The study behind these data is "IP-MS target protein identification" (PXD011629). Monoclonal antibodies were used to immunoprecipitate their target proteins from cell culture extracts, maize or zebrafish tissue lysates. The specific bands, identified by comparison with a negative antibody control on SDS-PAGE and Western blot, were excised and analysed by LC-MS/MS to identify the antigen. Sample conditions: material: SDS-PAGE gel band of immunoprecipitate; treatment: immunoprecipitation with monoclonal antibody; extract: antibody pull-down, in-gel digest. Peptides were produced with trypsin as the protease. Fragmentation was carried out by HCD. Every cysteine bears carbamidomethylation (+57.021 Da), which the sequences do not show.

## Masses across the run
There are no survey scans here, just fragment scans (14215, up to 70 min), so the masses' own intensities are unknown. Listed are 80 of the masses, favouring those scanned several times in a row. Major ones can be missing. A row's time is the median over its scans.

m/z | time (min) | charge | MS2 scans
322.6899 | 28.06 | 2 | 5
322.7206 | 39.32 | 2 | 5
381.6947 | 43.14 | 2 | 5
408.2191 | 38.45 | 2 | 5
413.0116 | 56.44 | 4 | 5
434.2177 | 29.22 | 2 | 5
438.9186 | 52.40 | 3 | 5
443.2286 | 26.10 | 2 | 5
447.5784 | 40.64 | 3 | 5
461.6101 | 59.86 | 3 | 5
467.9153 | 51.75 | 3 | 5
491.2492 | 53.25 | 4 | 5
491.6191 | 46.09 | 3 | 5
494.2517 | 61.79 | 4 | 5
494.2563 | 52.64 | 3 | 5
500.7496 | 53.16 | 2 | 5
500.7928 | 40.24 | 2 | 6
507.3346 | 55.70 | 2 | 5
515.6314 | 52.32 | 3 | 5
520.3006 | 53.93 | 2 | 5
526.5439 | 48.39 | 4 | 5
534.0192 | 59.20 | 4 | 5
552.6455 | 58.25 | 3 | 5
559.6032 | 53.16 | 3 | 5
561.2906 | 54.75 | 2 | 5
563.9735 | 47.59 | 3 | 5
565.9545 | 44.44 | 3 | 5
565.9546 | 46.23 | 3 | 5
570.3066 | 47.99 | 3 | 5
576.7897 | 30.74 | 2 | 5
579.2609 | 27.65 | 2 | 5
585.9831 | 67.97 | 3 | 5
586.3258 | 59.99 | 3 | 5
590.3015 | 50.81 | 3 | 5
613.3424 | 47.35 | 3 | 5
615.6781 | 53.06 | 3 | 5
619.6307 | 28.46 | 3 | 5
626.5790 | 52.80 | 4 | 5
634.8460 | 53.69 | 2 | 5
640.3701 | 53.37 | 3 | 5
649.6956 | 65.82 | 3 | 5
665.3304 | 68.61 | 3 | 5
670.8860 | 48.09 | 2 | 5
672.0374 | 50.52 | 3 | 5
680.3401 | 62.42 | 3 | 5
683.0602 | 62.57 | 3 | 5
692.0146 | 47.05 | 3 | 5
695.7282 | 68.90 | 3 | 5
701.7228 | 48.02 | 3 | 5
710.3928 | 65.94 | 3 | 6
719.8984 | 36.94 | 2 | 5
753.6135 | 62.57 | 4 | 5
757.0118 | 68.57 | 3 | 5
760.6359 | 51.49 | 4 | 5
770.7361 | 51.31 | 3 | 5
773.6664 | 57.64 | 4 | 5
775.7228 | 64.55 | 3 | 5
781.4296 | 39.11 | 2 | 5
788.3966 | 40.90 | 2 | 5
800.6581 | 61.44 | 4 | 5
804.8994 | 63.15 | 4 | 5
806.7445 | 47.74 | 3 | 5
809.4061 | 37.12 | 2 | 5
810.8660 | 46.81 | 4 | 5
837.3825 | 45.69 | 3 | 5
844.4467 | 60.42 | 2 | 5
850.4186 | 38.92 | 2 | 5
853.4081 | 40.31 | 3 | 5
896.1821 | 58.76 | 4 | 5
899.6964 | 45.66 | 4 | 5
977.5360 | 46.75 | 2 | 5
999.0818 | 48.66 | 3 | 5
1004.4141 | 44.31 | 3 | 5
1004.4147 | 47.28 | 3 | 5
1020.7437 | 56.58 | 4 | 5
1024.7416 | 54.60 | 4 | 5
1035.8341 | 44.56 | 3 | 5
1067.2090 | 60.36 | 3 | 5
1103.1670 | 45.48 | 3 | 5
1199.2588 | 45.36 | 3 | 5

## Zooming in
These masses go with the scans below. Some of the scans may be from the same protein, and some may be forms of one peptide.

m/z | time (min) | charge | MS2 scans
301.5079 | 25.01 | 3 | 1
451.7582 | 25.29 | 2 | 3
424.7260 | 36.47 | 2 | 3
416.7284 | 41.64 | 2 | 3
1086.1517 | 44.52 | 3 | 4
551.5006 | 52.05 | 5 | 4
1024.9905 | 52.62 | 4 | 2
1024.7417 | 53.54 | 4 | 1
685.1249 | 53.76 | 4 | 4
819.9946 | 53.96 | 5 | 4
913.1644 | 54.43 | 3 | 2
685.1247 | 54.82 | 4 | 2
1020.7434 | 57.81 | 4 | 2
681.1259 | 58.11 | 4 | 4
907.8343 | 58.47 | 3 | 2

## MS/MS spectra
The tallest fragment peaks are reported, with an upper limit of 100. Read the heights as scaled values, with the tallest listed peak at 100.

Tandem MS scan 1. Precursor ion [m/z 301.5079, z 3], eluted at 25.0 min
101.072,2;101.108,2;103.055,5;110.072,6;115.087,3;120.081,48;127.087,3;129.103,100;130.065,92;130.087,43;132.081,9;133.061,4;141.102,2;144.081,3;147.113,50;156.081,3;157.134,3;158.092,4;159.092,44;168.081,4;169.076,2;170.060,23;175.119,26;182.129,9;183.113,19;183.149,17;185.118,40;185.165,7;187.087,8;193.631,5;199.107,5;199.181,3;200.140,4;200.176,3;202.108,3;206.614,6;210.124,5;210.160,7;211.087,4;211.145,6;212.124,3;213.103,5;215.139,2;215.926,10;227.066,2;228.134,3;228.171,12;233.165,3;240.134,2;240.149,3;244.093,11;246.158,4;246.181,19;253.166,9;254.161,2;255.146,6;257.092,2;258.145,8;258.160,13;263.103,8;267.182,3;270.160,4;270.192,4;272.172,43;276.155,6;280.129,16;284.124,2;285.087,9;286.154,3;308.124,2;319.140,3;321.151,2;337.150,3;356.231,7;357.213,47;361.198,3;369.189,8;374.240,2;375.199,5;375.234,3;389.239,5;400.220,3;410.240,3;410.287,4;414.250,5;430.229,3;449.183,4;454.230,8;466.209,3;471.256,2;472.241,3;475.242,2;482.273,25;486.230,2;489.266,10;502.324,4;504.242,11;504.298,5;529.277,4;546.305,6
Assigned peaks:
147.113  y1 +K
246.181  y2 +V
374.240  y3 +Q
489.266  y4 +D
228.171  b2 +KV
414.250  b3 +W
529.277  b4 +D
129.103  y1-H2O
130.087  y1-NH3
356.231  y3-H2O
357.213  y3-NH3
471.256  y4-H2O
472.241  y4-NH3
210.160  b2-H2O
211.145  b2-NH3
101.108  a1
200.176  a2
101.072  imm. Q
159.092  imm. W
ID: KVWDQVK [95%]
From: SWI/SNF-related matrix-associated actin-dependent regulator of chromatin subfamily E member 1 (SMARCE1, Q969G3, Homo sapiens)

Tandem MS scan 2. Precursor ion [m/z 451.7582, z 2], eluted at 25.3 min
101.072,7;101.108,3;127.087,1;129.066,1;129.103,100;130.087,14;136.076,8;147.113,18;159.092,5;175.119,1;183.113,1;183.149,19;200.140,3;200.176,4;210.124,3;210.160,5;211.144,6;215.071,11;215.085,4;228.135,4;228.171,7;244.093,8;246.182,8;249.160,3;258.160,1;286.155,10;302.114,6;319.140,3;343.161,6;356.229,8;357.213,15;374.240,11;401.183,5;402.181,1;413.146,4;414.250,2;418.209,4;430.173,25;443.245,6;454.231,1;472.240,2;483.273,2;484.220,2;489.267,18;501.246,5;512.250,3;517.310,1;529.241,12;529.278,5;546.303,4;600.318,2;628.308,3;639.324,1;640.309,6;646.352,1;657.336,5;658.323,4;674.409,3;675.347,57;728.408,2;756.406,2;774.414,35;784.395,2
The same neutral mass as scan 1, in a different charge state and at about the same time. The peaks in common include that scan's b2, b3, b4, y1, y2, y3 and y4.
Assigned peaks:
147.113  y1 +K
246.182  y2 +V
374.240  y3 +Q
489.267  y4 +D
675.347  y5 +W
774.414  y6 +V
228.171  b2 +KV
414.250  b3 +W
529.278  b4 +D
657.336  b5 +Q
756.406  b6 +V
129.103  y1-H2O
130.087  y1-NH3
356.229  y3-H2O
357.213  y3-NH3
472.240  y4-NH3
658.323  y5-NH3
210.160  b2-H2O
211.144  b2-NH3
512.250  b4-NH3
639.324  b5-H2O
640.309  b5-NH3
101.108  a1
200.176  a2
728.408  a6
443.245  prec-NH3(2+)
200.140  QV-CO internal
228.135  QV internal
244.093  DQ internal
258.160  VW-CO internal
286.155  VW internal
302.114  WD internal
343.161  DQV internal
401.183  VWD internal
430.173  WDQ internal
529.241  VWDQ internal
101.072  imm. Q
159.092  imm. W
ID: KVWDQVK [99%]
From: SWI/SNF-related matrix-associated actin-dependent regulator of chromatin subfamily E member 1 (SMARCE1, Q969G3, Homo sapiens)

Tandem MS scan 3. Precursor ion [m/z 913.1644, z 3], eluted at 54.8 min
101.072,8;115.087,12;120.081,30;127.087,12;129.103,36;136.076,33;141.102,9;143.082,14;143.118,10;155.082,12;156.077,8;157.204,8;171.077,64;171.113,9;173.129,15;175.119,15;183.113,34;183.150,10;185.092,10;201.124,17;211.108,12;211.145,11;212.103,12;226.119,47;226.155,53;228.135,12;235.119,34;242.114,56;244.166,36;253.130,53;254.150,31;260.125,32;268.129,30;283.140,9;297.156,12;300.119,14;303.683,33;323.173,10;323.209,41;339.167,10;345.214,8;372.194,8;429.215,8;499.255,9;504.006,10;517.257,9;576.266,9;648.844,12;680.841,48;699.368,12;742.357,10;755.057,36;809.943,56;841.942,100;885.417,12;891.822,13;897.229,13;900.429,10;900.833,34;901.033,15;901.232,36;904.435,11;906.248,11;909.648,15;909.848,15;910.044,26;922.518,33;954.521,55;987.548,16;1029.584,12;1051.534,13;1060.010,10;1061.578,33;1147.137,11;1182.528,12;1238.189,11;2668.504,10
Assigned peaks:
175.119  y1 +R
235.119  y3(2+) +YM
1051.534  y8
680.841  y11(2+) +PPD
841.942  y14(2+) +PPK
954.521  y16(2+) +PK
1061.578  y18(2+) +TI
201.124  b2 +VT
987.548  y8-CH4SO
648.844  y11-CH4SO(2+)
809.943  y14-CH4SO(2+)
922.518  y16-CH4SO(2+)
1029.584  y18-CH4SO(2+)
183.113  b2-H2O
254.150  b3-H2O
699.368  b8-H2O
173.129  a2
244.166  a3
242.114  TAS-H2O internal
260.125  TAS internal
323.209  PKP internal
136.076  imm. Y
ID: VTASSGITIPKPPKPPDKPLM[Oxidation]PYMR [60%] / VTASSGITIPKPPKPPDKPLMPYM[Oxidation]R [25%]
Positional isomers that this scan does not fully resolve.
From: SWI/SNF-related matrix-associated actin-dependent regulator of chromatin subfamily E member 1 (SMARCE1, Q969G3, Homo sapiens)

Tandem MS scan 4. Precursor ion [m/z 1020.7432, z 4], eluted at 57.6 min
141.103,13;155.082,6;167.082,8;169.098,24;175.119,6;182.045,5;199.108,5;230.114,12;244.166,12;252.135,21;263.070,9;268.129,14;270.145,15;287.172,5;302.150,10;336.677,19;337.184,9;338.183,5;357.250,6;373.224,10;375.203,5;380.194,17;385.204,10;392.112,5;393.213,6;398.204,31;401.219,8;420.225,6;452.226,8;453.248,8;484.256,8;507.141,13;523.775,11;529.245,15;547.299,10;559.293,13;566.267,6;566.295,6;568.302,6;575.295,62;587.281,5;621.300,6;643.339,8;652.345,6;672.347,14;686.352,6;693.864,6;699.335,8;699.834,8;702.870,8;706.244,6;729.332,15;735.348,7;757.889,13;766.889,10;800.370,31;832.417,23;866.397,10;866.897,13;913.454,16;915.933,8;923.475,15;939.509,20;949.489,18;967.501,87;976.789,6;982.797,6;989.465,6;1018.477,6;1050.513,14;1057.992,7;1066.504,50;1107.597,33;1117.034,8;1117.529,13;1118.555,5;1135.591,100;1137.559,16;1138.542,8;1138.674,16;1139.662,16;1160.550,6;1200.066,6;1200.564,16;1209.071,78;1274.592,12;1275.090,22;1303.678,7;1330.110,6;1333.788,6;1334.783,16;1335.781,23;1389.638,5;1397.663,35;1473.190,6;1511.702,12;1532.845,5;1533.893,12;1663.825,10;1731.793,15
Assigned peaks:
175.119  y1 +R
338.183  y2 +Y
452.226  y3 +N
566.267  y4 +N
729.332  y5 +Y
800.370  y6 +A
913.454  y7 +L
1050.513  y8 +H
1397.663  y11 +PYS
699.335  y11(2+)
1511.702  y12 +N
1731.793  y14 +GY
866.397  y14(2+)
915.933  y15(2+) +V
989.465  y16(2+) +F
1066.504  y18(2+) +PG
1117.034  y19(2+) +T
1160.550  y20(2+) +S
1209.071  y21(2+) +P
1274.592  y22(2+) +M
1473.190  y26(2+)
575.295  b5
672.347  b6 +P
336.677  b6(2+)
385.204  b7(2+) +P
967.501  b9 +PT
484.256  b9(2+)
1135.591  b11 +PA
568.302  b11(2+)
1303.678  b13 +PA
652.345  b13(2+)
702.870  b14(2+) +T
1663.825  b16 +QM
832.417  b16(2+)
1057.992  y18-NH3(2+)
1200.066  y21-H2O(2+)
1200.564  y21-NH3(2+)
1330.110  y23-NH3(2+)
949.489  b9-H2O
523.775  b10-H2O(2+)
1118.555  b11-NH3
559.293  b11-H2O(2+)
643.339  b13-H2O(2+)
693.864  b14-H2O(2+)
757.889  b15-H2O(2+)
547.299  a5
939.509  a9
1107.597  a11
141.103  AP-CO internal
155.082  PG internal
169.098  AP internal
199.108  PT internal
230.114  TQ internal
252.135  TPA-H2O internal
270.145  TPA internal
302.150  PGF internal
393.213  PPPT internal
398.204  PATQ internal
401.219  PGFV internal
529.245  PATQM internal
566.295  PAPATQ internal
587.281  PSTPGF internal
621.300  PGFVGY internal
699.834  y11(2+)+i
866.897  y14(2+)+i
1117.529  y19(2+)+i
1275.090  y22(2+)+i
ID: RPSYAPPPTPAPATQMPSTPGFVGYNPYSHLAYNNYR [99%]
From: SWI/SNF-related matrix-associated actin-dependent regulator of chromatin subfamily E member 1 (SMARCE1, Q969G3, Homo sapiens)

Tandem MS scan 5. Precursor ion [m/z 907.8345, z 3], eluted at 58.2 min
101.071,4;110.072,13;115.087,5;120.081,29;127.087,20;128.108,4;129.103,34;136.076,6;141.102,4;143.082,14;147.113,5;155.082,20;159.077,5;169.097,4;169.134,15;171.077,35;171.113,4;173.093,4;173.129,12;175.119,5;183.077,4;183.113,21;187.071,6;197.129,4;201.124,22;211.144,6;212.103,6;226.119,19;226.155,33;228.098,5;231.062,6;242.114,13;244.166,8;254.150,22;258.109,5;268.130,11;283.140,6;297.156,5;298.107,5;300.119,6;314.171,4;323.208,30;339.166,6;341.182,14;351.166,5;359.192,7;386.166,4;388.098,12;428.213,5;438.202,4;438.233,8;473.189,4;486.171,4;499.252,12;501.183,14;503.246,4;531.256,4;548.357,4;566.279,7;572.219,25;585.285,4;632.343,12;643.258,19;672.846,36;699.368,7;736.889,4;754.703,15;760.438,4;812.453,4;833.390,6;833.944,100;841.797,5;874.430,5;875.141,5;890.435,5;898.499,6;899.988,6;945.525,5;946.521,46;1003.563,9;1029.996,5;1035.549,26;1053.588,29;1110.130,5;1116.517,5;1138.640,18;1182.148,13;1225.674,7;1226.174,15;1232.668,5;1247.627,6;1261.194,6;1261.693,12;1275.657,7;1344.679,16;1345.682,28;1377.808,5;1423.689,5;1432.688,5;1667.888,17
Assigned peaks:
175.119  y1 +R
566.279  y4 +PYM
1035.549  y8
1247.627  y10 +PD
1344.679  y11 +P
672.846  y11(2+)
736.889  y12(2+) +K
833.944  y14(2+) +PP
946.521  y16(2+) +PK
1053.588  y18(2+) +TI
1110.130  y19(2+) +I
1138.640  y20(2+) +G
1182.148  y21(2+) +S
1225.674  y22(2+) +S
1261.194  y23(2+) +A
201.124  b2 +VT
359.192  b4 +AS
503.246  b6 +SG
1377.808  b14
890.435  y7-NH3
183.113  b2-H2O
254.150  b3-H2O
341.182  b4-H2O
428.213  b5-H2O
699.368  b8-H2O
812.453  b9-H2O
173.129  a2
244.166  a3
155.082  TA-H2O internal
159.077  AS internal
171.113  GI internal
173.093  TA internal
211.144  IP internal
226.155  PK internal
323.208  PKP internal
438.233  KPPD internal
548.357  PKPPK internal
632.343  PPKPPD internal
136.076  imm. Y
1226.174  y22(2+)+i
1261.693  y23(2+)+i
ID: VTASSGITIPKPPKPPDKPLMPYMR [99%]
From: SWI/SNF-related matrix-associated actin-dependent regulator of chromatin subfamily E member 1 (SMARCE1, Q969G3, Homo sapiens)

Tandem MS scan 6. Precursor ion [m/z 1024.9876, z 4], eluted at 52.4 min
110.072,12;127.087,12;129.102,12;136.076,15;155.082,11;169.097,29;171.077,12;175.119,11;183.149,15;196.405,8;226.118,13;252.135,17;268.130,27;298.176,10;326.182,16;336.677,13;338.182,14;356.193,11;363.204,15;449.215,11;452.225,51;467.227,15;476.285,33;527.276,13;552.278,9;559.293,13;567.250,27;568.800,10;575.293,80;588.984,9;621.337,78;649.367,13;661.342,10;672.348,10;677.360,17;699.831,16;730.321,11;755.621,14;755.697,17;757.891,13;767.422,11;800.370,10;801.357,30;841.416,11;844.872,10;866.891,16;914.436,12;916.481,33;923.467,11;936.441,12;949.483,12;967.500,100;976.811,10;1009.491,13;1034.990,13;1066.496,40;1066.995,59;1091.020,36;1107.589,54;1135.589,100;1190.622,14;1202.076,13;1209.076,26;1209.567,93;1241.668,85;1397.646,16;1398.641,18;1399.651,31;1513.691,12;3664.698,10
Compared with scan 4, the neutral mass is about 16.98 Da heavier. Shared peaks include that scan's b5, b6, b6(2+), b9, b11, y1, y2 and y3.
Assigned peaks:
175.119  y1 +R
338.182  y2 +Y
452.225  y3 +N
567.250  y4 +N[Deamidated]
730.321  y5 +Y
801.357  y6 +A
914.436  y7 +L
1398.641  y11
699.831  y11(2+)
866.891  y14(2+) +GYN
1066.995  y18(2+)
1209.567  y21(2+) +PST
1397.646  y24(2+) +TQM[Oxidation]
575.293  b5
672.348  b6 +P
336.677  b6(2+)
967.500  b9 +PPT
1135.589  b11 +PA
949.483  b9-H2O
559.293  b11-H2O(2+)
757.891  b15-H2O(2+)
1107.589  a11
127.087  PG-CO internal
155.082  PG internal
169.097  AP internal
363.204  APPP internal
467.227  FVGY internal
110.072  imm. H
136.076  imm. Y
ID: RPSYAPPPTPAPATQM[Oxidation]PSTPGFVGYNPYSHLAYN[Deamidated]NYR [85%]
From: SWI/SNF-related matrix-associated actin-dependent regulator of chromatin subfamily E member 1 (SMARCE1, Q969G3, Homo sapiens)

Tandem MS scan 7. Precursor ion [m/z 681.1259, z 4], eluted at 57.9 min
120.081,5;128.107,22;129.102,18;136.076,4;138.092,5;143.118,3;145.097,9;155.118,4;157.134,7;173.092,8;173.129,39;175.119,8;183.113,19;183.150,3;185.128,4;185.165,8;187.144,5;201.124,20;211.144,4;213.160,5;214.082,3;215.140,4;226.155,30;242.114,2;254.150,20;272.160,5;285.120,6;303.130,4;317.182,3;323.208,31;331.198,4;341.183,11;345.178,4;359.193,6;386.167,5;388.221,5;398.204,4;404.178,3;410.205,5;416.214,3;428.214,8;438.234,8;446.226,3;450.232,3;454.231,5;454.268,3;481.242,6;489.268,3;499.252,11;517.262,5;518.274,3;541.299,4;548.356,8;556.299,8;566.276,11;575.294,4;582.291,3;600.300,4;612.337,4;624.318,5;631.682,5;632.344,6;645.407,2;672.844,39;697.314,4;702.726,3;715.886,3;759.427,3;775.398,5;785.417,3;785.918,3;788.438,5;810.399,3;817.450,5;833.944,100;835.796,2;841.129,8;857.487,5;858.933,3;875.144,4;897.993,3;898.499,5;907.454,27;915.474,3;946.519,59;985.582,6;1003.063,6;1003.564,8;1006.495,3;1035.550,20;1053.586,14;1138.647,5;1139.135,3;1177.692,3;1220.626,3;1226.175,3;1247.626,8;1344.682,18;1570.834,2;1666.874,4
Same neutral mass as scan 5, at another charge and at about the same time. Shared peaks include that scan's y8, y10, y11, y11(2+), y14(2+), y16(2+), y18(2+) and y20(2+).
Assigned peaks:
175.119  y1 +R
566.276  y4 +PYM
697.314  y5 +M
810.399  y6 +L
907.454  y7 +P
454.231  y7(2+)
1035.550  y8 +K
518.274  y8(2+)
1247.626  y10 +PD
624.318  y10(2+)
1344.682  y11 +P
672.844  y11(2+)
785.417  y13(2+) +PK
1666.874  y14 +P
833.944  y14(2+)
556.299  y14(3+)
897.993  y15(2+) +K
946.519  y16(2+) +P
1003.063  y17(2+) +I
1053.586  y18(2+) +T
702.726  y18(3+)
1138.647  y20(2+) +GI
759.427  y20(3+)
788.438  y21(3+) +S
817.450  y22(3+) +S
841.129  y23(3+) +A
201.124  b2 +VT
272.160  b3 +A
359.193  b4 +S
446.226  b5 +S
183.113  b2-H2O
254.150  b3-H2O
341.183  b4-H2O
428.214  b5-H2O
173.129  a2
331.198  a4
145.097  TA-CO internal
173.092  TA internal
183.150  IP-CO internal
187.144  IT-CO internal
211.144  IP internal
215.140  IT internal
226.155  PK internal
303.130  ASSG internal
323.208  PKP internal
345.178  SSGI internal
438.234  KPPD internal
454.268  DKPL internal
548.356  PKPPK internal
632.344  PPKPPD internal
645.407  PKPPKP internal
136.076  imm. Y
785.918  y13(2+)+i
898.499  y15(2+)+i
1003.564  y17(2+)+i
ID: VTASSGITIPKPPKPPDKPLMPYMR [99%]
From: SWI/SNF-related matrix-associated actin-dependent regulator of chromatin subfamily E member 1 (SMARCE1, Q969G3, Homo sapiens)

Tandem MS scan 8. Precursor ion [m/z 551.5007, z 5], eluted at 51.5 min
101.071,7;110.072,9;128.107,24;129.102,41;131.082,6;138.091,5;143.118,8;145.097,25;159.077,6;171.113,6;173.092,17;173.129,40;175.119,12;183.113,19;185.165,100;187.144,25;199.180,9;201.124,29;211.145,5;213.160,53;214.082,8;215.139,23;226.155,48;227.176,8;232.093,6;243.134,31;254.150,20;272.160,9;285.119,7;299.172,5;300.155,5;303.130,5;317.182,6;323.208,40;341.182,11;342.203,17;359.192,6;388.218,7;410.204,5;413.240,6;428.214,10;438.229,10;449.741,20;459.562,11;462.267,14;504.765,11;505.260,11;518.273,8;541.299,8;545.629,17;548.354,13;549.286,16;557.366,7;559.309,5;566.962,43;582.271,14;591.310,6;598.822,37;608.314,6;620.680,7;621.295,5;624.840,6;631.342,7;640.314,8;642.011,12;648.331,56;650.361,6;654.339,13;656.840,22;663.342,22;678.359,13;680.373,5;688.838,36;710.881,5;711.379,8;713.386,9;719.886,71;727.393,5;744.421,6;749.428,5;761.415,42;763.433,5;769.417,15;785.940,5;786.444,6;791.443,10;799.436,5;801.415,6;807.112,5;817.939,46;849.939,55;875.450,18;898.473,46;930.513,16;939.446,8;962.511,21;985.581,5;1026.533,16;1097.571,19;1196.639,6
Against scan 5, the neutral mass is about 31.99 Da heavier. The peaks in common include that scan's b2, b4 and y1. Moved by the same mass, divided by the ion's charge: scan 5's y11(2+) to 688.838, y14(2+) to 849.939, y16(2+) to 962.511.
Assigned peaks:
175.119  y1 +R
582.271  y4 +PYM[Oxidation]
939.446  y7 +PLM[Oxidation]
640.314  y10(2+) +PDK
688.838  y11(2+) +P
459.562  y11(3+)
801.415  y13(2+) +PK
849.939  y14(2+) +P
566.962  y14(3+)
962.511  y16(2+) +PK
642.011  y16(3+)
713.386  y18(3+) +TI
201.124  b2 +VT
272.160  b3 +A
359.192  b4 +S
518.273  y4-CH4SO
875.450  y7-CH4SO
608.314  y10-CH4SO(2+)
656.840  y11-CH4SO(2+)
769.417  y13-CH4SO(2+)
817.939  y14-CH4SO(2+)
930.513  y16-CH4SO(2+)
183.113  b2-H2O
254.150  b3-H2O
341.182  b4-H2O
428.214  b5-H2O
173.129  a2
214.082  SSG-H2O internal
232.093  SSG internal
303.130  ASSG internal
323.208  PKP internal
548.354  PKPPK internal
ID: VTASSGITIPKPPKPPDKPLM[Oxidation]PYM[Oxidation]R [98%]
From: SWI/SNF-related matrix-associated actin-dependent regulator of chromatin subfamily E member 1 (SMARCE1, Q969G3, Homo sapiens)
Apparently also in the isolation window: LVLEVAQHLGESTVR [z=3] - b2 213.160, y4 462.267, y5 591.310, y6 648.331, y7 761.415, y8 898.473, y9 1026.533, y10 1097.571, y11 1196.639

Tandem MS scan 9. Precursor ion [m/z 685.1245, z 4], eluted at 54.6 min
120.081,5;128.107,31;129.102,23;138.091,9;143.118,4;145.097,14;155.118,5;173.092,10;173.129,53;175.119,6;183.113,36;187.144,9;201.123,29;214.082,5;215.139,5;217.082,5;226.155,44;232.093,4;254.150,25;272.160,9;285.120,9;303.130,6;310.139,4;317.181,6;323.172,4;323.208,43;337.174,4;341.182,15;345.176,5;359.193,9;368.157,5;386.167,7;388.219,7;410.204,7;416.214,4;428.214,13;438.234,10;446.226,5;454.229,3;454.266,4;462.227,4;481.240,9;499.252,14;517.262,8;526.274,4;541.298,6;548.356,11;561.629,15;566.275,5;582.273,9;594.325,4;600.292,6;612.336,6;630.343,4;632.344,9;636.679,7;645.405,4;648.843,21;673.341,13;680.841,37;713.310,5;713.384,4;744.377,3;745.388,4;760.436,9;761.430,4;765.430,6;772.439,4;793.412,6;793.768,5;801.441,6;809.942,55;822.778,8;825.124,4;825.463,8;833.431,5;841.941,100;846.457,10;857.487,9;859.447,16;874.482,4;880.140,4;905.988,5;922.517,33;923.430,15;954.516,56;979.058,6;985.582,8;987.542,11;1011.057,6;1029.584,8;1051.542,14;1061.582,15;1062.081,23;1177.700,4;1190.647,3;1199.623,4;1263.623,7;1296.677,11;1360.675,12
Against scan 8, this peptide measures about 16.00 Da lighter. Shared peaks include that scan's b2, b3, b4 and y1. Moved by the same mass, divided by the ion's charge: scan 8's y4 to 566.275, y11(2+) to 680.841, y11(3+) to 454.229, y13(2+) to 793.412, y14(2+) to 841.941.
Assigned peaks:
175.119  y1 +R
566.275  y4 +PYM
713.310  y5 +M[Oxidation]
462.227  y7(2+) +PL
1051.542  y8 +K
526.274  y8(2+)
1263.623  y10 +PD
1360.675  y11 +P
680.841  y11(2+)
454.229  y11(3+)
793.412  y13(2+) +PK
841.941  y14(2+) +P
561.629  y14(3+)
905.988  y15(2+) +K
954.516  y16(2+) +P
636.679  y16(3+)
1011.057  y17(2+) +I
1061.582  y18(2+) +T
793.768  y21(3+) +SGI
822.778  y22(3+) +S
846.457  y23(3+) +A
880.140  y24(3+) +T
201.123  b2 +VT
272.160  b3 +A
359.193  b4 +S
446.226  b5 +S
859.447  y7-CH4SO
987.542  y8-CH4SO
1199.623  y10-CH4SO
1296.677  y11-CH4SO
648.843  y11-CH4SO(2+)
809.942  y14-CH4SO(2+)
833.431  y14-NH3(2+)
922.517  y16-CH4SO(2+)
979.058  y17-CH4SO(2+)
1029.584  y18-CH4SO(2+)
183.113  b2-H2O
254.150  b3-H2O
341.182  b4-H2O
428.214  b5-H2O
173.129  a2
145.097  TA-CO internal
173.092  TA internal
187.144  IT-CO internal
214.082  SSG-H2O internal
215.139  IT internal
226.155  PK internal
232.093  SSG internal
303.130  ASSG internal
310.139  PPD internal
323.208  PKP internal
345.176  SSGI internal
438.234  KPPD internal
454.266  DKPL internal
548.356  PKPPK internal
632.344  PPKPPD internal
645.405  PKPPKP internal
1062.081  y18(2+)+i
ID: VTASSGITIPKPPKPPDKPLM[Oxidation]PYMR [65%] / VTASSGITIPKPPKPPDKPLMPYM[Oxidation]R [30%]
Positional isomers that this scan does not fully resolve.
From: SWI/SNF-related matrix-associated actin-dependent regulator of chromatin subfamily E member 1 (SMARCE1, Q969G3, Homo sapiens)

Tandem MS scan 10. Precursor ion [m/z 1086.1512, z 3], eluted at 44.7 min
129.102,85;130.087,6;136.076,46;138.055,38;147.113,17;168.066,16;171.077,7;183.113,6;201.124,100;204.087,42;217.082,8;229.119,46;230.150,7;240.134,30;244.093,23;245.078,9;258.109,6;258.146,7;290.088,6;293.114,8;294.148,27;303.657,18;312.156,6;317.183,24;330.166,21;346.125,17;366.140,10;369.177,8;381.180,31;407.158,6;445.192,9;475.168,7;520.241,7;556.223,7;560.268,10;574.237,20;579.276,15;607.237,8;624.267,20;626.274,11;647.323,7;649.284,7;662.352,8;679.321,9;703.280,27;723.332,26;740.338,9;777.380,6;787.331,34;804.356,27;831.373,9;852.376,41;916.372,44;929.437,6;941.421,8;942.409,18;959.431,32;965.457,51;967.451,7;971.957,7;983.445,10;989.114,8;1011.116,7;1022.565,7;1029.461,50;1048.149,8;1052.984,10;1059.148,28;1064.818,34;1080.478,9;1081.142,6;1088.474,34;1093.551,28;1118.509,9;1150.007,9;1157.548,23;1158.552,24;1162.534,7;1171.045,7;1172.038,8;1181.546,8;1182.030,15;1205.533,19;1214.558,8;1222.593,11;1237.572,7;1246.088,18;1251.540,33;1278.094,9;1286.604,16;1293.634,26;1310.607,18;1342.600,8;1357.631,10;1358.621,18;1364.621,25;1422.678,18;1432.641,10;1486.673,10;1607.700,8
Assigned peaks:
147.113  y1 +K
294.148  y2 +M[Oxidation]
381.180  y3 +S
624.267  y5 +NE
787.331  y6 +Y
916.372  y7 +E
1029.461  y8 +I
1157.548  y9 +K
579.276  y9(2+)
1286.604  y10 +E
1357.631  y11 +A
679.321  y11(2+)
1486.673  y12 +E
229.119  b2 +DL
330.166  b3 +T
445.192  b4 +D
574.237  b5 +E
703.280  b6 +E
831.373  b7 +K
959.431  b8 +Q
1088.474  b9 +E
1251.540  b10 +Y
626.274  b10(2+)
1364.621  b11 +L
1607.700  b13 +NE
804.356  b13(2+)
1171.045  b19(2+)
129.102  y1-H2O
130.087  y1-NH3
230.150  y2-CH4SO
317.183  y3-CH4SO
560.268  y5-CH4SO
607.237  y5-NH3
723.332  y6-CH4SO
852.376  y7-CH4SO
965.457  y8-CH4SO
1093.551  y9-CH4SO
1222.593  y10-CH4SO
1293.634  y11-CH4SO
647.323  y11-CH4SO(2+)
1422.678  y12-CH4SO
312.156  b3-H2O
556.223  b5-H2O
941.421  b8-H2O
942.409  b8-NH3
1162.534  b19-NH3(2+)
201.124  a2
1064.818  prec-CH4SO(3+)
1080.478  prec-NH3(3+)
217.082  TD internal
240.134  EK-H2O internal
244.093  NE internal
245.078  DE internal
258.109  QE internal
258.146  EK internal
293.114  EY internal
346.125  TDE internal
407.158  NEY internal
475.168  TDEE internal
520.241  EYLN internal
136.076  imm. Y
1158.552  y9+i
ID: DLTDEEKQEYLNEYEAEKIEYNESM[Oxidation]K [99%]
From: SWI/SNF-related matrix-associated actin-dependent regulator of chromatin subfamily E member 1 (SMARCE1, Q969G3, Homo sapiens)

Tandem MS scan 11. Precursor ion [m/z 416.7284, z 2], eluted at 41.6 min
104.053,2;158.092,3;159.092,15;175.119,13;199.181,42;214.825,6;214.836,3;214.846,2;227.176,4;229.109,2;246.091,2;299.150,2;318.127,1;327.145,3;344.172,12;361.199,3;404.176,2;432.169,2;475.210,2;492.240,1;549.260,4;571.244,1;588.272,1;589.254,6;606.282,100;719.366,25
Assigned peaks:
175.119  y1 +R
361.199  y2 +W
492.240  y3 +M
549.260  y4 +G
606.282  y5 +G
719.366  y6 +I
227.176  b2 +II
158.092  y1-NH3
344.172  y2-NH3
475.210  y3-NH3
589.254  y5-NH3
199.181  a2
246.091  GGM internal
318.127  MW internal
432.169  GGMW internal
104.053  imm. M
159.092  imm. W
ID: IIGGMWR [99%]
From: SWI/SNF-related matrix-associated actin-dependent regulator of chromatin subfamily E member 1 (SMARCE1, Q969G3, Homo sapiens)

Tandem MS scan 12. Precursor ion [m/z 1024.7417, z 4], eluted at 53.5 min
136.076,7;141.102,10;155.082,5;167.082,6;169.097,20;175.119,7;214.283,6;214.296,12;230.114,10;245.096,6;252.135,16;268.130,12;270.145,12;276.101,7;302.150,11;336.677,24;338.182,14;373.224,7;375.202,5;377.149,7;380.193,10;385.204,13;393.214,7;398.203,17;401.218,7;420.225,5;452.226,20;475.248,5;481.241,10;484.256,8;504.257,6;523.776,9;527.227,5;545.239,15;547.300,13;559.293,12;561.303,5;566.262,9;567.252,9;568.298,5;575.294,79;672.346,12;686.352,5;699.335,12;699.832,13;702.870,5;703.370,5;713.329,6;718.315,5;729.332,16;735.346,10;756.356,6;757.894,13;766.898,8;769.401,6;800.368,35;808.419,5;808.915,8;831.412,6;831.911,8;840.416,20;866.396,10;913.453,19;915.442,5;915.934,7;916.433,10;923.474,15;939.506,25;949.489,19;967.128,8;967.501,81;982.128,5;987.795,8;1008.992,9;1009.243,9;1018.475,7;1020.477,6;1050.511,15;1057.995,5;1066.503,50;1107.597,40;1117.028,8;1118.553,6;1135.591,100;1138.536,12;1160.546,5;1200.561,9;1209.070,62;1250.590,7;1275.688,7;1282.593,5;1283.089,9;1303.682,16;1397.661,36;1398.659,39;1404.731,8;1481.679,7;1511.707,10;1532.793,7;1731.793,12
Against scan 6, the neutral mass is about 0.98 Da lighter. The peaks in common include that scan's b5, b6, b6(2+), b9, b11, y1, y2 and y3. Shifted by that mass, divided by the ion's charge: scan 6's y5 to 729.332, y6 to 800.368, y7 to 913.453, y11 to 1397.661, y11(2+) to 699.335.
Assigned peaks:
175.119  y1 +R
338.182  y2 +Y
452.226  y3 +N
729.332  y5 +YN
800.368  y6 +A
913.453  y7 +L
1050.511  y8 +H
1397.661  y11 +PYS
699.335  y11(2+)
1511.707  y12 +N
756.356  y12(2+)
1731.793  y14 +GY
866.396  y14(2+)
915.934  y15(2+) +V
1066.503  y18(2+) +PGF
1117.028  y19(2+) +T
1160.546  y20(2+) +S
1209.070  y21(2+) +P
1282.593  y22(2+) +M[Oxidation]
987.795  y26(3+)
504.257  b4
575.294  b5 +A
672.346  b6 +P
336.677  b6(2+)
769.401  b7 +P
385.204  b7(2+)
967.501  b9 +PT
484.256  b9(2+)
1135.591  b11 +PA
568.298  b11(2+)
1303.682  b13 +PA
1404.731  b14 +T
702.870  b14(2+)
1532.793  b15 +Q
766.898  b15(2+)
840.416  b16(2+) +M[Oxidation]
1057.995  y18-NH3(2+)
1200.561  y21-NH3(2+)
1250.590  y22-CH4SO(2+)
949.489  b9-H2O
475.248  b9-H2O(2+)
523.776  b10-H2O(2+)
559.293  b11-H2O(2+)
757.894  b15-H2O(2+)
831.412  b16-H2O(2+)
547.300  a5
939.506  a9
1107.597  a11
1275.688  a13
1020.477  prec-NH3(4+)
141.102  AP-CO internal
155.082  PG internal
169.097  AP internal
230.114  TQ internal
245.096  M[Oxidation]P internal
252.135  TPA-H2O internal
270.145  TPA internal
276.101  QM[Oxidation] internal
302.150  PGF internal
377.149  TQM[Oxidation] internal
393.214  PPPT internal
398.203  PATQ internal
401.218  PGFV internal
545.239  PATQM[Oxidation] internal
561.303  PPPTPA internal
136.076  imm. Y
699.832  y11(2+)+i
703.370  b14(2+)+i
831.911  b16-H2O(2+)+i
916.433  y15(2+)+i
1283.089  y22(2+)+i
1398.659  y11+i
ID: RPSYAPPPTPAPATQM[Oxidation]PSTPGFVGYNPYSHLAYNNYR [99%]
From: SWI/SNF-related matrix-associated actin-dependent regulator of chromatin subfamily E member 1 (SMARCE1, Q969G3, Homo sapiens)

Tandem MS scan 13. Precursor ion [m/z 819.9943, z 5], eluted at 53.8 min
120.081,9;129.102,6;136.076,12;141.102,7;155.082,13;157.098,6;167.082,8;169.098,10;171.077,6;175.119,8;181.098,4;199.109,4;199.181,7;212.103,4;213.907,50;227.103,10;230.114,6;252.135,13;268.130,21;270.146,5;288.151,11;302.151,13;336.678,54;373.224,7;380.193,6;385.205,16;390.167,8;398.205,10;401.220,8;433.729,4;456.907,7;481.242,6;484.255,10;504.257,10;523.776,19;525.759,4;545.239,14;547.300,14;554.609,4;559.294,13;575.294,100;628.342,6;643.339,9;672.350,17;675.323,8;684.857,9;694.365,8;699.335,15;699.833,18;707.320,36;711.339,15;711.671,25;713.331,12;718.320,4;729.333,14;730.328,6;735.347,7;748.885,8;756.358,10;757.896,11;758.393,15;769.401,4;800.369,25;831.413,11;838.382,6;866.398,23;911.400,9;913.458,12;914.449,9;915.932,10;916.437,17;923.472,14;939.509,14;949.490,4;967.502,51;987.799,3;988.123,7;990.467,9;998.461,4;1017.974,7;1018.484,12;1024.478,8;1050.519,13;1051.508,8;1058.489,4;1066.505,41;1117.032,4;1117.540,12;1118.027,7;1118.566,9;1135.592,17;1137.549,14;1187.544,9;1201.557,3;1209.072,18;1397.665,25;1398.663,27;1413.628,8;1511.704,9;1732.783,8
The same neutral mass as scan 12, at another charge and at about the same time. The peaks in common include scan 12's y12, y12(2+), y14(2+), y15(2+), y18(2+), y19(2+), y21(2+) and y26(3+).
Assigned peaks:
175.119  y1 +R
729.333  y5
800.369  y6 +A
913.458  y7 +L
1050.519  y8 +H
525.759  y8(2+)
1137.549  y9 +S
1397.665  y11 +PY
699.335  y11(2+)
1511.704  y12 +N
756.358  y12(2+)
866.398  y14(2+) +GY
915.932  y15(2+) +V
1017.974  y17(2+) +GF
1066.505  y18(2+) +P
711.339  y18(3+)
1117.032  y19(2+) +T
1209.072  y21(2+) +PS
987.799  y26(3+)
504.257  b4
575.294  b5 +A
288.151  b5(2+)
672.350  b6 +P
336.678  b6(2+)
769.401  b7 +P
385.205  b7(2+)
433.729  b8(2+) +P
967.502  b9 +T
484.255  b9(2+)
1135.592  b11 +PA
949.490  b9-H2O
523.776  b10-H2O(2+)
1118.566  b11-NH3
559.294  b11-H2O(2+)
643.339  b13-H2O(2+)
757.896  b15-H2O(2+)
831.413  b16-H2O(2+)
1051.508  b21-NH3(2+)
547.300  a5
939.509  a9
129.102  VG-CO internal
141.102  AP-CO internal
155.082  PG internal
157.098  VG internal
169.098  AP internal
181.098  PT-H2O internal
199.109  PT internal
212.103  NP internal
230.114  TQ internal
252.135  TPA-H2O internal
270.146  TPA internal
302.151  PGF internal
398.205  PATQ internal
401.220  PGFV internal
545.239  PATQM[Oxidation] internal
120.081  imm. F
136.076  imm. Y
699.833  y11(2+)+i
711.671  y18(3+)+i
758.393  b15-H2O(2+)+i
916.437  y15(2+)+i
1018.484  y17(2+)+i
1398.663  y11+i
ID: RPSYAPPPTPAPATQM[Oxidation]PSTPGFVGYNPYSHLAYNNYR [99%]
From: SWI/SNF-related matrix-associated actin-dependent regulator of chromatin subfamily E member 1 (SMARCE1, Q969G3, Homo sapiens)

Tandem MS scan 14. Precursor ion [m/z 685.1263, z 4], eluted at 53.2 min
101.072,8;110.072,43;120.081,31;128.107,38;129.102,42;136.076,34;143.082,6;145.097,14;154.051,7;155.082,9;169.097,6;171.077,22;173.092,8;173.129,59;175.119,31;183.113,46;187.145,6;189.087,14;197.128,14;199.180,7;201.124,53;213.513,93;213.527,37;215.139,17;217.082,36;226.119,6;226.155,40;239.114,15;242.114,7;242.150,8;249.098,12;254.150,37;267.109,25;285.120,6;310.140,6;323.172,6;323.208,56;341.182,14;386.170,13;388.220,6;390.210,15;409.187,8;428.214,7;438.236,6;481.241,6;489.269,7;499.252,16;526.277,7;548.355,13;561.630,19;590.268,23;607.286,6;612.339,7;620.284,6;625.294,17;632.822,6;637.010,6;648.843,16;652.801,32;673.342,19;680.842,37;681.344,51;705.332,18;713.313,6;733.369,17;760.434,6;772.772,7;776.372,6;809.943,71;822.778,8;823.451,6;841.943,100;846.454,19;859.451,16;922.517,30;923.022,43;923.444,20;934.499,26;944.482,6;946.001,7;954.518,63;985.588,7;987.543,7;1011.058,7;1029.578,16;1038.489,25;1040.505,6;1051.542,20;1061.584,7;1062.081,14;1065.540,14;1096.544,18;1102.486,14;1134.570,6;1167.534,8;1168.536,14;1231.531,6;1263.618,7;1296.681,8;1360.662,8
Relative to scan 8, the neutral mass is about 15.99 Da lighter. Recurring here: that scan's b2 and y1. Moved by the same mass, divided by the ion's charge: that scan's y7 to 923.444, y11(2+) to 680.842, y14(2+) to 841.943, y14(3+) to 561.630, y16(2+) to 954.518.
Assigned peaks:
175.119  y1 +R
713.313  y5
923.444  y7 +PL
1051.542  y8 +K
526.277  y8(2+)
1263.618  y10 +PD
1360.662  y11 +P
680.842  y11(2+)
841.943  y14(2+) +PPK
561.630  y14(3+)
954.518  y16(2+) +PK
1011.058  y17(2+) +I
1061.584  y18(2+) +T
822.778  y22(3+)
846.454  y23(3+) +A
201.124  b2 +VT
859.451  y7-CH4SO
987.543  y8-CH4SO
1296.681  y11-CH4SO
648.843  y11-CH4SO(2+)
809.943  y14-CH4SO(2+)
922.517  y16-CH4SO(2+)
946.001  y16-NH3(2+)
1029.578  y18-CH4SO(2+)
183.113  b2-H2O
254.150  b3-H2O
341.182  b4-H2O
428.214  b5-H2O
173.129  a2
310.140  PPD internal
323.208  PKP internal
438.236  KPPD internal
548.355  PKPPK internal
136.076  imm. Y
681.344  y11(2+)+i
923.022  y16-CH4SO(2+)+i
1062.081  y18(2+)+i
ID: VTASSGITIPKPPKPPDKPLM[Oxidation]PYMR [55%] / VTASSGITIPKPPKPPDKPLMPYM[Oxidation]R [40%]
Positional isomers that this scan does not fully resolve.
From: SWI/SNF-related matrix-associated actin-dependent regulator of chromatin subfamily E member 1 (SMARCE1, Q969G3, Homo sapiens)

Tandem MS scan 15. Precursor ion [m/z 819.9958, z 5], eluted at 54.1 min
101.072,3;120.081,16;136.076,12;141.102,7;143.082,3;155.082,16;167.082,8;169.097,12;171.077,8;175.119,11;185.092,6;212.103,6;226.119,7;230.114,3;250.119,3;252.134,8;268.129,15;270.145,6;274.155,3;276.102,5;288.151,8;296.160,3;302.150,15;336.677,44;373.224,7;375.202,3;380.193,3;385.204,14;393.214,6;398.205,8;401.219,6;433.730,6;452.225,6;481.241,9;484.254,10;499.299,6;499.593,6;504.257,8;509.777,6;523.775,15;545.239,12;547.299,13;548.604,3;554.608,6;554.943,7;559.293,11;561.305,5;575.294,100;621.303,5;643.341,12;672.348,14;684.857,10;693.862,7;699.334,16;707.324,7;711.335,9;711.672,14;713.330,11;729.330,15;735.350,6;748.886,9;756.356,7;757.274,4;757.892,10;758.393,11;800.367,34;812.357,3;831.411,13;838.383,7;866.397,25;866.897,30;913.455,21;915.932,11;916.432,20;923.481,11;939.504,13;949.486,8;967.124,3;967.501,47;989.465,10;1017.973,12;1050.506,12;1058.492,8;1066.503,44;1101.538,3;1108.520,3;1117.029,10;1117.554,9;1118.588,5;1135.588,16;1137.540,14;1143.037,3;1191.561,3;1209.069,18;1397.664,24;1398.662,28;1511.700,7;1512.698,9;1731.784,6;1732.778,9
The same neutral mass as scan 12, in a different charge state. Recurring here: that scan's y12, y12(2+), y14, y14(2+), y15(2+), y18(2+), y19(2+) and y21(2+).
Assigned peaks:
175.119  y1 +R
452.225  y3 +NY
729.330  y5 +YN
800.367  y6 +A
913.455  y7 +L
1050.506  y8 +H
1137.540  y9 +S
1397.664  y11 +PY
699.334  y11(2+)
1511.700  y12 +N
756.356  y12(2+)
1731.784  y14 +GY
866.397  y14(2+)
915.932  y15(2+) +V
989.465  y16(2+) +F
1017.973  y17(2+) +G
1066.503  y18(2+) +P
711.335  y18(3+)
1117.029  y19(2+) +T
1209.069  y21(2+) +PS
504.257  b4
575.294  b5 +A
288.151  b5(2+)
672.348  b6 +P
336.677  b6(2+)
385.204  b7(2+) +P
433.730  b8(2+) +P
967.501  b9 +T
484.254  b9(2+)
1135.588  b11 +PA
1108.520  y19-NH3(2+)
949.486  b9-H2O
523.775  b10-H2O(2+)
559.293  b11-H2O(2+)
643.341  b13-H2O(2+)
693.862  b14-H2O(2+)
757.892  b15-H2O(2+)
831.411  b16-H2O(2+)
547.299  a5
939.504  a9
141.102  AP-CO internal
155.082  PG internal
167.082  PS-H2O internal
169.097  AP internal
185.092  PS internal
212.103  NP internal
230.114  TQ internal
252.134  TPA-H2O internal
270.145  TPA internal
276.102  QM[Oxidation] internal
296.160  PPT internal
302.150  PGF internal
393.214  PPPT internal
398.205  PATQ internal
401.219  PGFV internal
545.239  PATQM[Oxidation] internal
561.305  PPPTPA internal
621.303  PGFVGY internal
101.072  imm. Q
120.081  imm. F
136.076  imm. Y
711.672  y18(3+)+i
758.393  b15-H2O(2+)+i
866.897  y14(2+)+i
916.432  y15(2+)+i
1398.662  y11+i
1512.698  y12+i
1732.778  y14+i
ID: RPSYAPPPTPAPATQM[Oxidation]PSTPGFVGYNPYSHLAYNNYR [99%]
From: SWI/SNF-related matrix-associated actin-dependent regulator of chromatin subfamily E member 1 (SMARCE1, Q969G3, Homo sapiens)

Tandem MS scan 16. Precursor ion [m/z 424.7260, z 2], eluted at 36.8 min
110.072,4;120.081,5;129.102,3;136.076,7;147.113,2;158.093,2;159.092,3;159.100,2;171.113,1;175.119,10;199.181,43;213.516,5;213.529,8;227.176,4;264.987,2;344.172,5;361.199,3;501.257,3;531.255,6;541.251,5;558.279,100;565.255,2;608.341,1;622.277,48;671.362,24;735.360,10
Relative to scan 11, the neutral mass is about 16.00 Da heavier. Shared peaks include scan 11's b2, y1 and y2. Shifted by that mass: scan 11's y4 to 565.255, y5 to 622.277, y6 to 735.360.
Assigned peaks:
175.119  y1 +R
361.199  y2 +W
565.255  y4 +GM[Oxidation]
622.277  y5 +G
735.360  y6 +I
227.176  b2 +II
158.093  y1-NH3
344.172  y2-NH3
501.257  y4-CH4SO
558.279  y5-CH4SO
671.362  y6-CH4SO
199.181  a2
171.113  IG internal
159.092  imm. W
ID: IIGGM[Oxidation]WR [99%]
From: SWI/SNF-related matrix-associated actin-dependent regulator of chromatin subfamily E member 1 (SMARCE1, Q969G3, Homo sapiens)

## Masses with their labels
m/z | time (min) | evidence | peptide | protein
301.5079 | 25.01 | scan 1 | KVWDQVK | SMARCE1
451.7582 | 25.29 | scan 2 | KVWDQVK | SMARCE1
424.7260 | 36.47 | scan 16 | IIGGM[Oxidation]WR | SMARCE1
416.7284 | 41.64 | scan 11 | IIGGMWR | SMARCE1
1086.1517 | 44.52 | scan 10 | DLTDEEKQEYLNEYEAEKIEYNESM[Oxidation]K | SMARCE1
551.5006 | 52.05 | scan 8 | VTASSGITIPKPPKPPDKPLM[Oxidation]PYM[Oxidation]R | SMARCE1
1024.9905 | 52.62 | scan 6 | RPSYAPPPTPAPATQM[Oxidation]PSTPGFVGYNPYSHLAYN[Deamidated]NYR | SMARCE1
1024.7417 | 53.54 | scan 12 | RPSYAPPPTPAPATQM[Oxidation]PSTPGFVGYNPYSHLAYNNYR | SMARCE1
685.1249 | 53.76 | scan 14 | VTASSGITIPKPPKPPDKPLM[Oxidation]PYMR (site uncertain) | SMARCE1
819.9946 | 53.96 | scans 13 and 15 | RPSYAPPPTPAPATQM[Oxidation]PSTPGFVGYNPYSHLAYNNYR | SMARCE1
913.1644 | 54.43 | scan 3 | VTASSGITIPKPPKPPDKPLM[Oxidation]PYMR (site uncertain) | SMARCE1
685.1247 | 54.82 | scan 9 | VTASSGITIPKPPKPPDKPLM[Oxidation]PYMR (site uncertain) | SMARCE1
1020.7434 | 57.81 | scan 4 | RPSYAPPPTPAPATQMPSTPGFVGYNPYSHLAYNNYR | SMARCE1
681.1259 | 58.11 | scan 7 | VTASSGITIPKPPKPPDKPLMPYMR | SMARCE1
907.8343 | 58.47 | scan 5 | VTASSGITIPKPPKPPDKPLMPYMR | SMARCE1

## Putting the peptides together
- Scans 1, 2, 3, 4, 5, 6, 7, 8, 9, 10, 11, 12, 13, 14, 15 and 16: 5 peptides of SWI/SNF-related matrix-associated actin-dependent regulator of chromatin subfamily E member 1 (SMARCE1, Q969G3, Homo sapiens). These scans cover residues 4-40, 51-75, 79-85 and 99-131 of its 411 residues.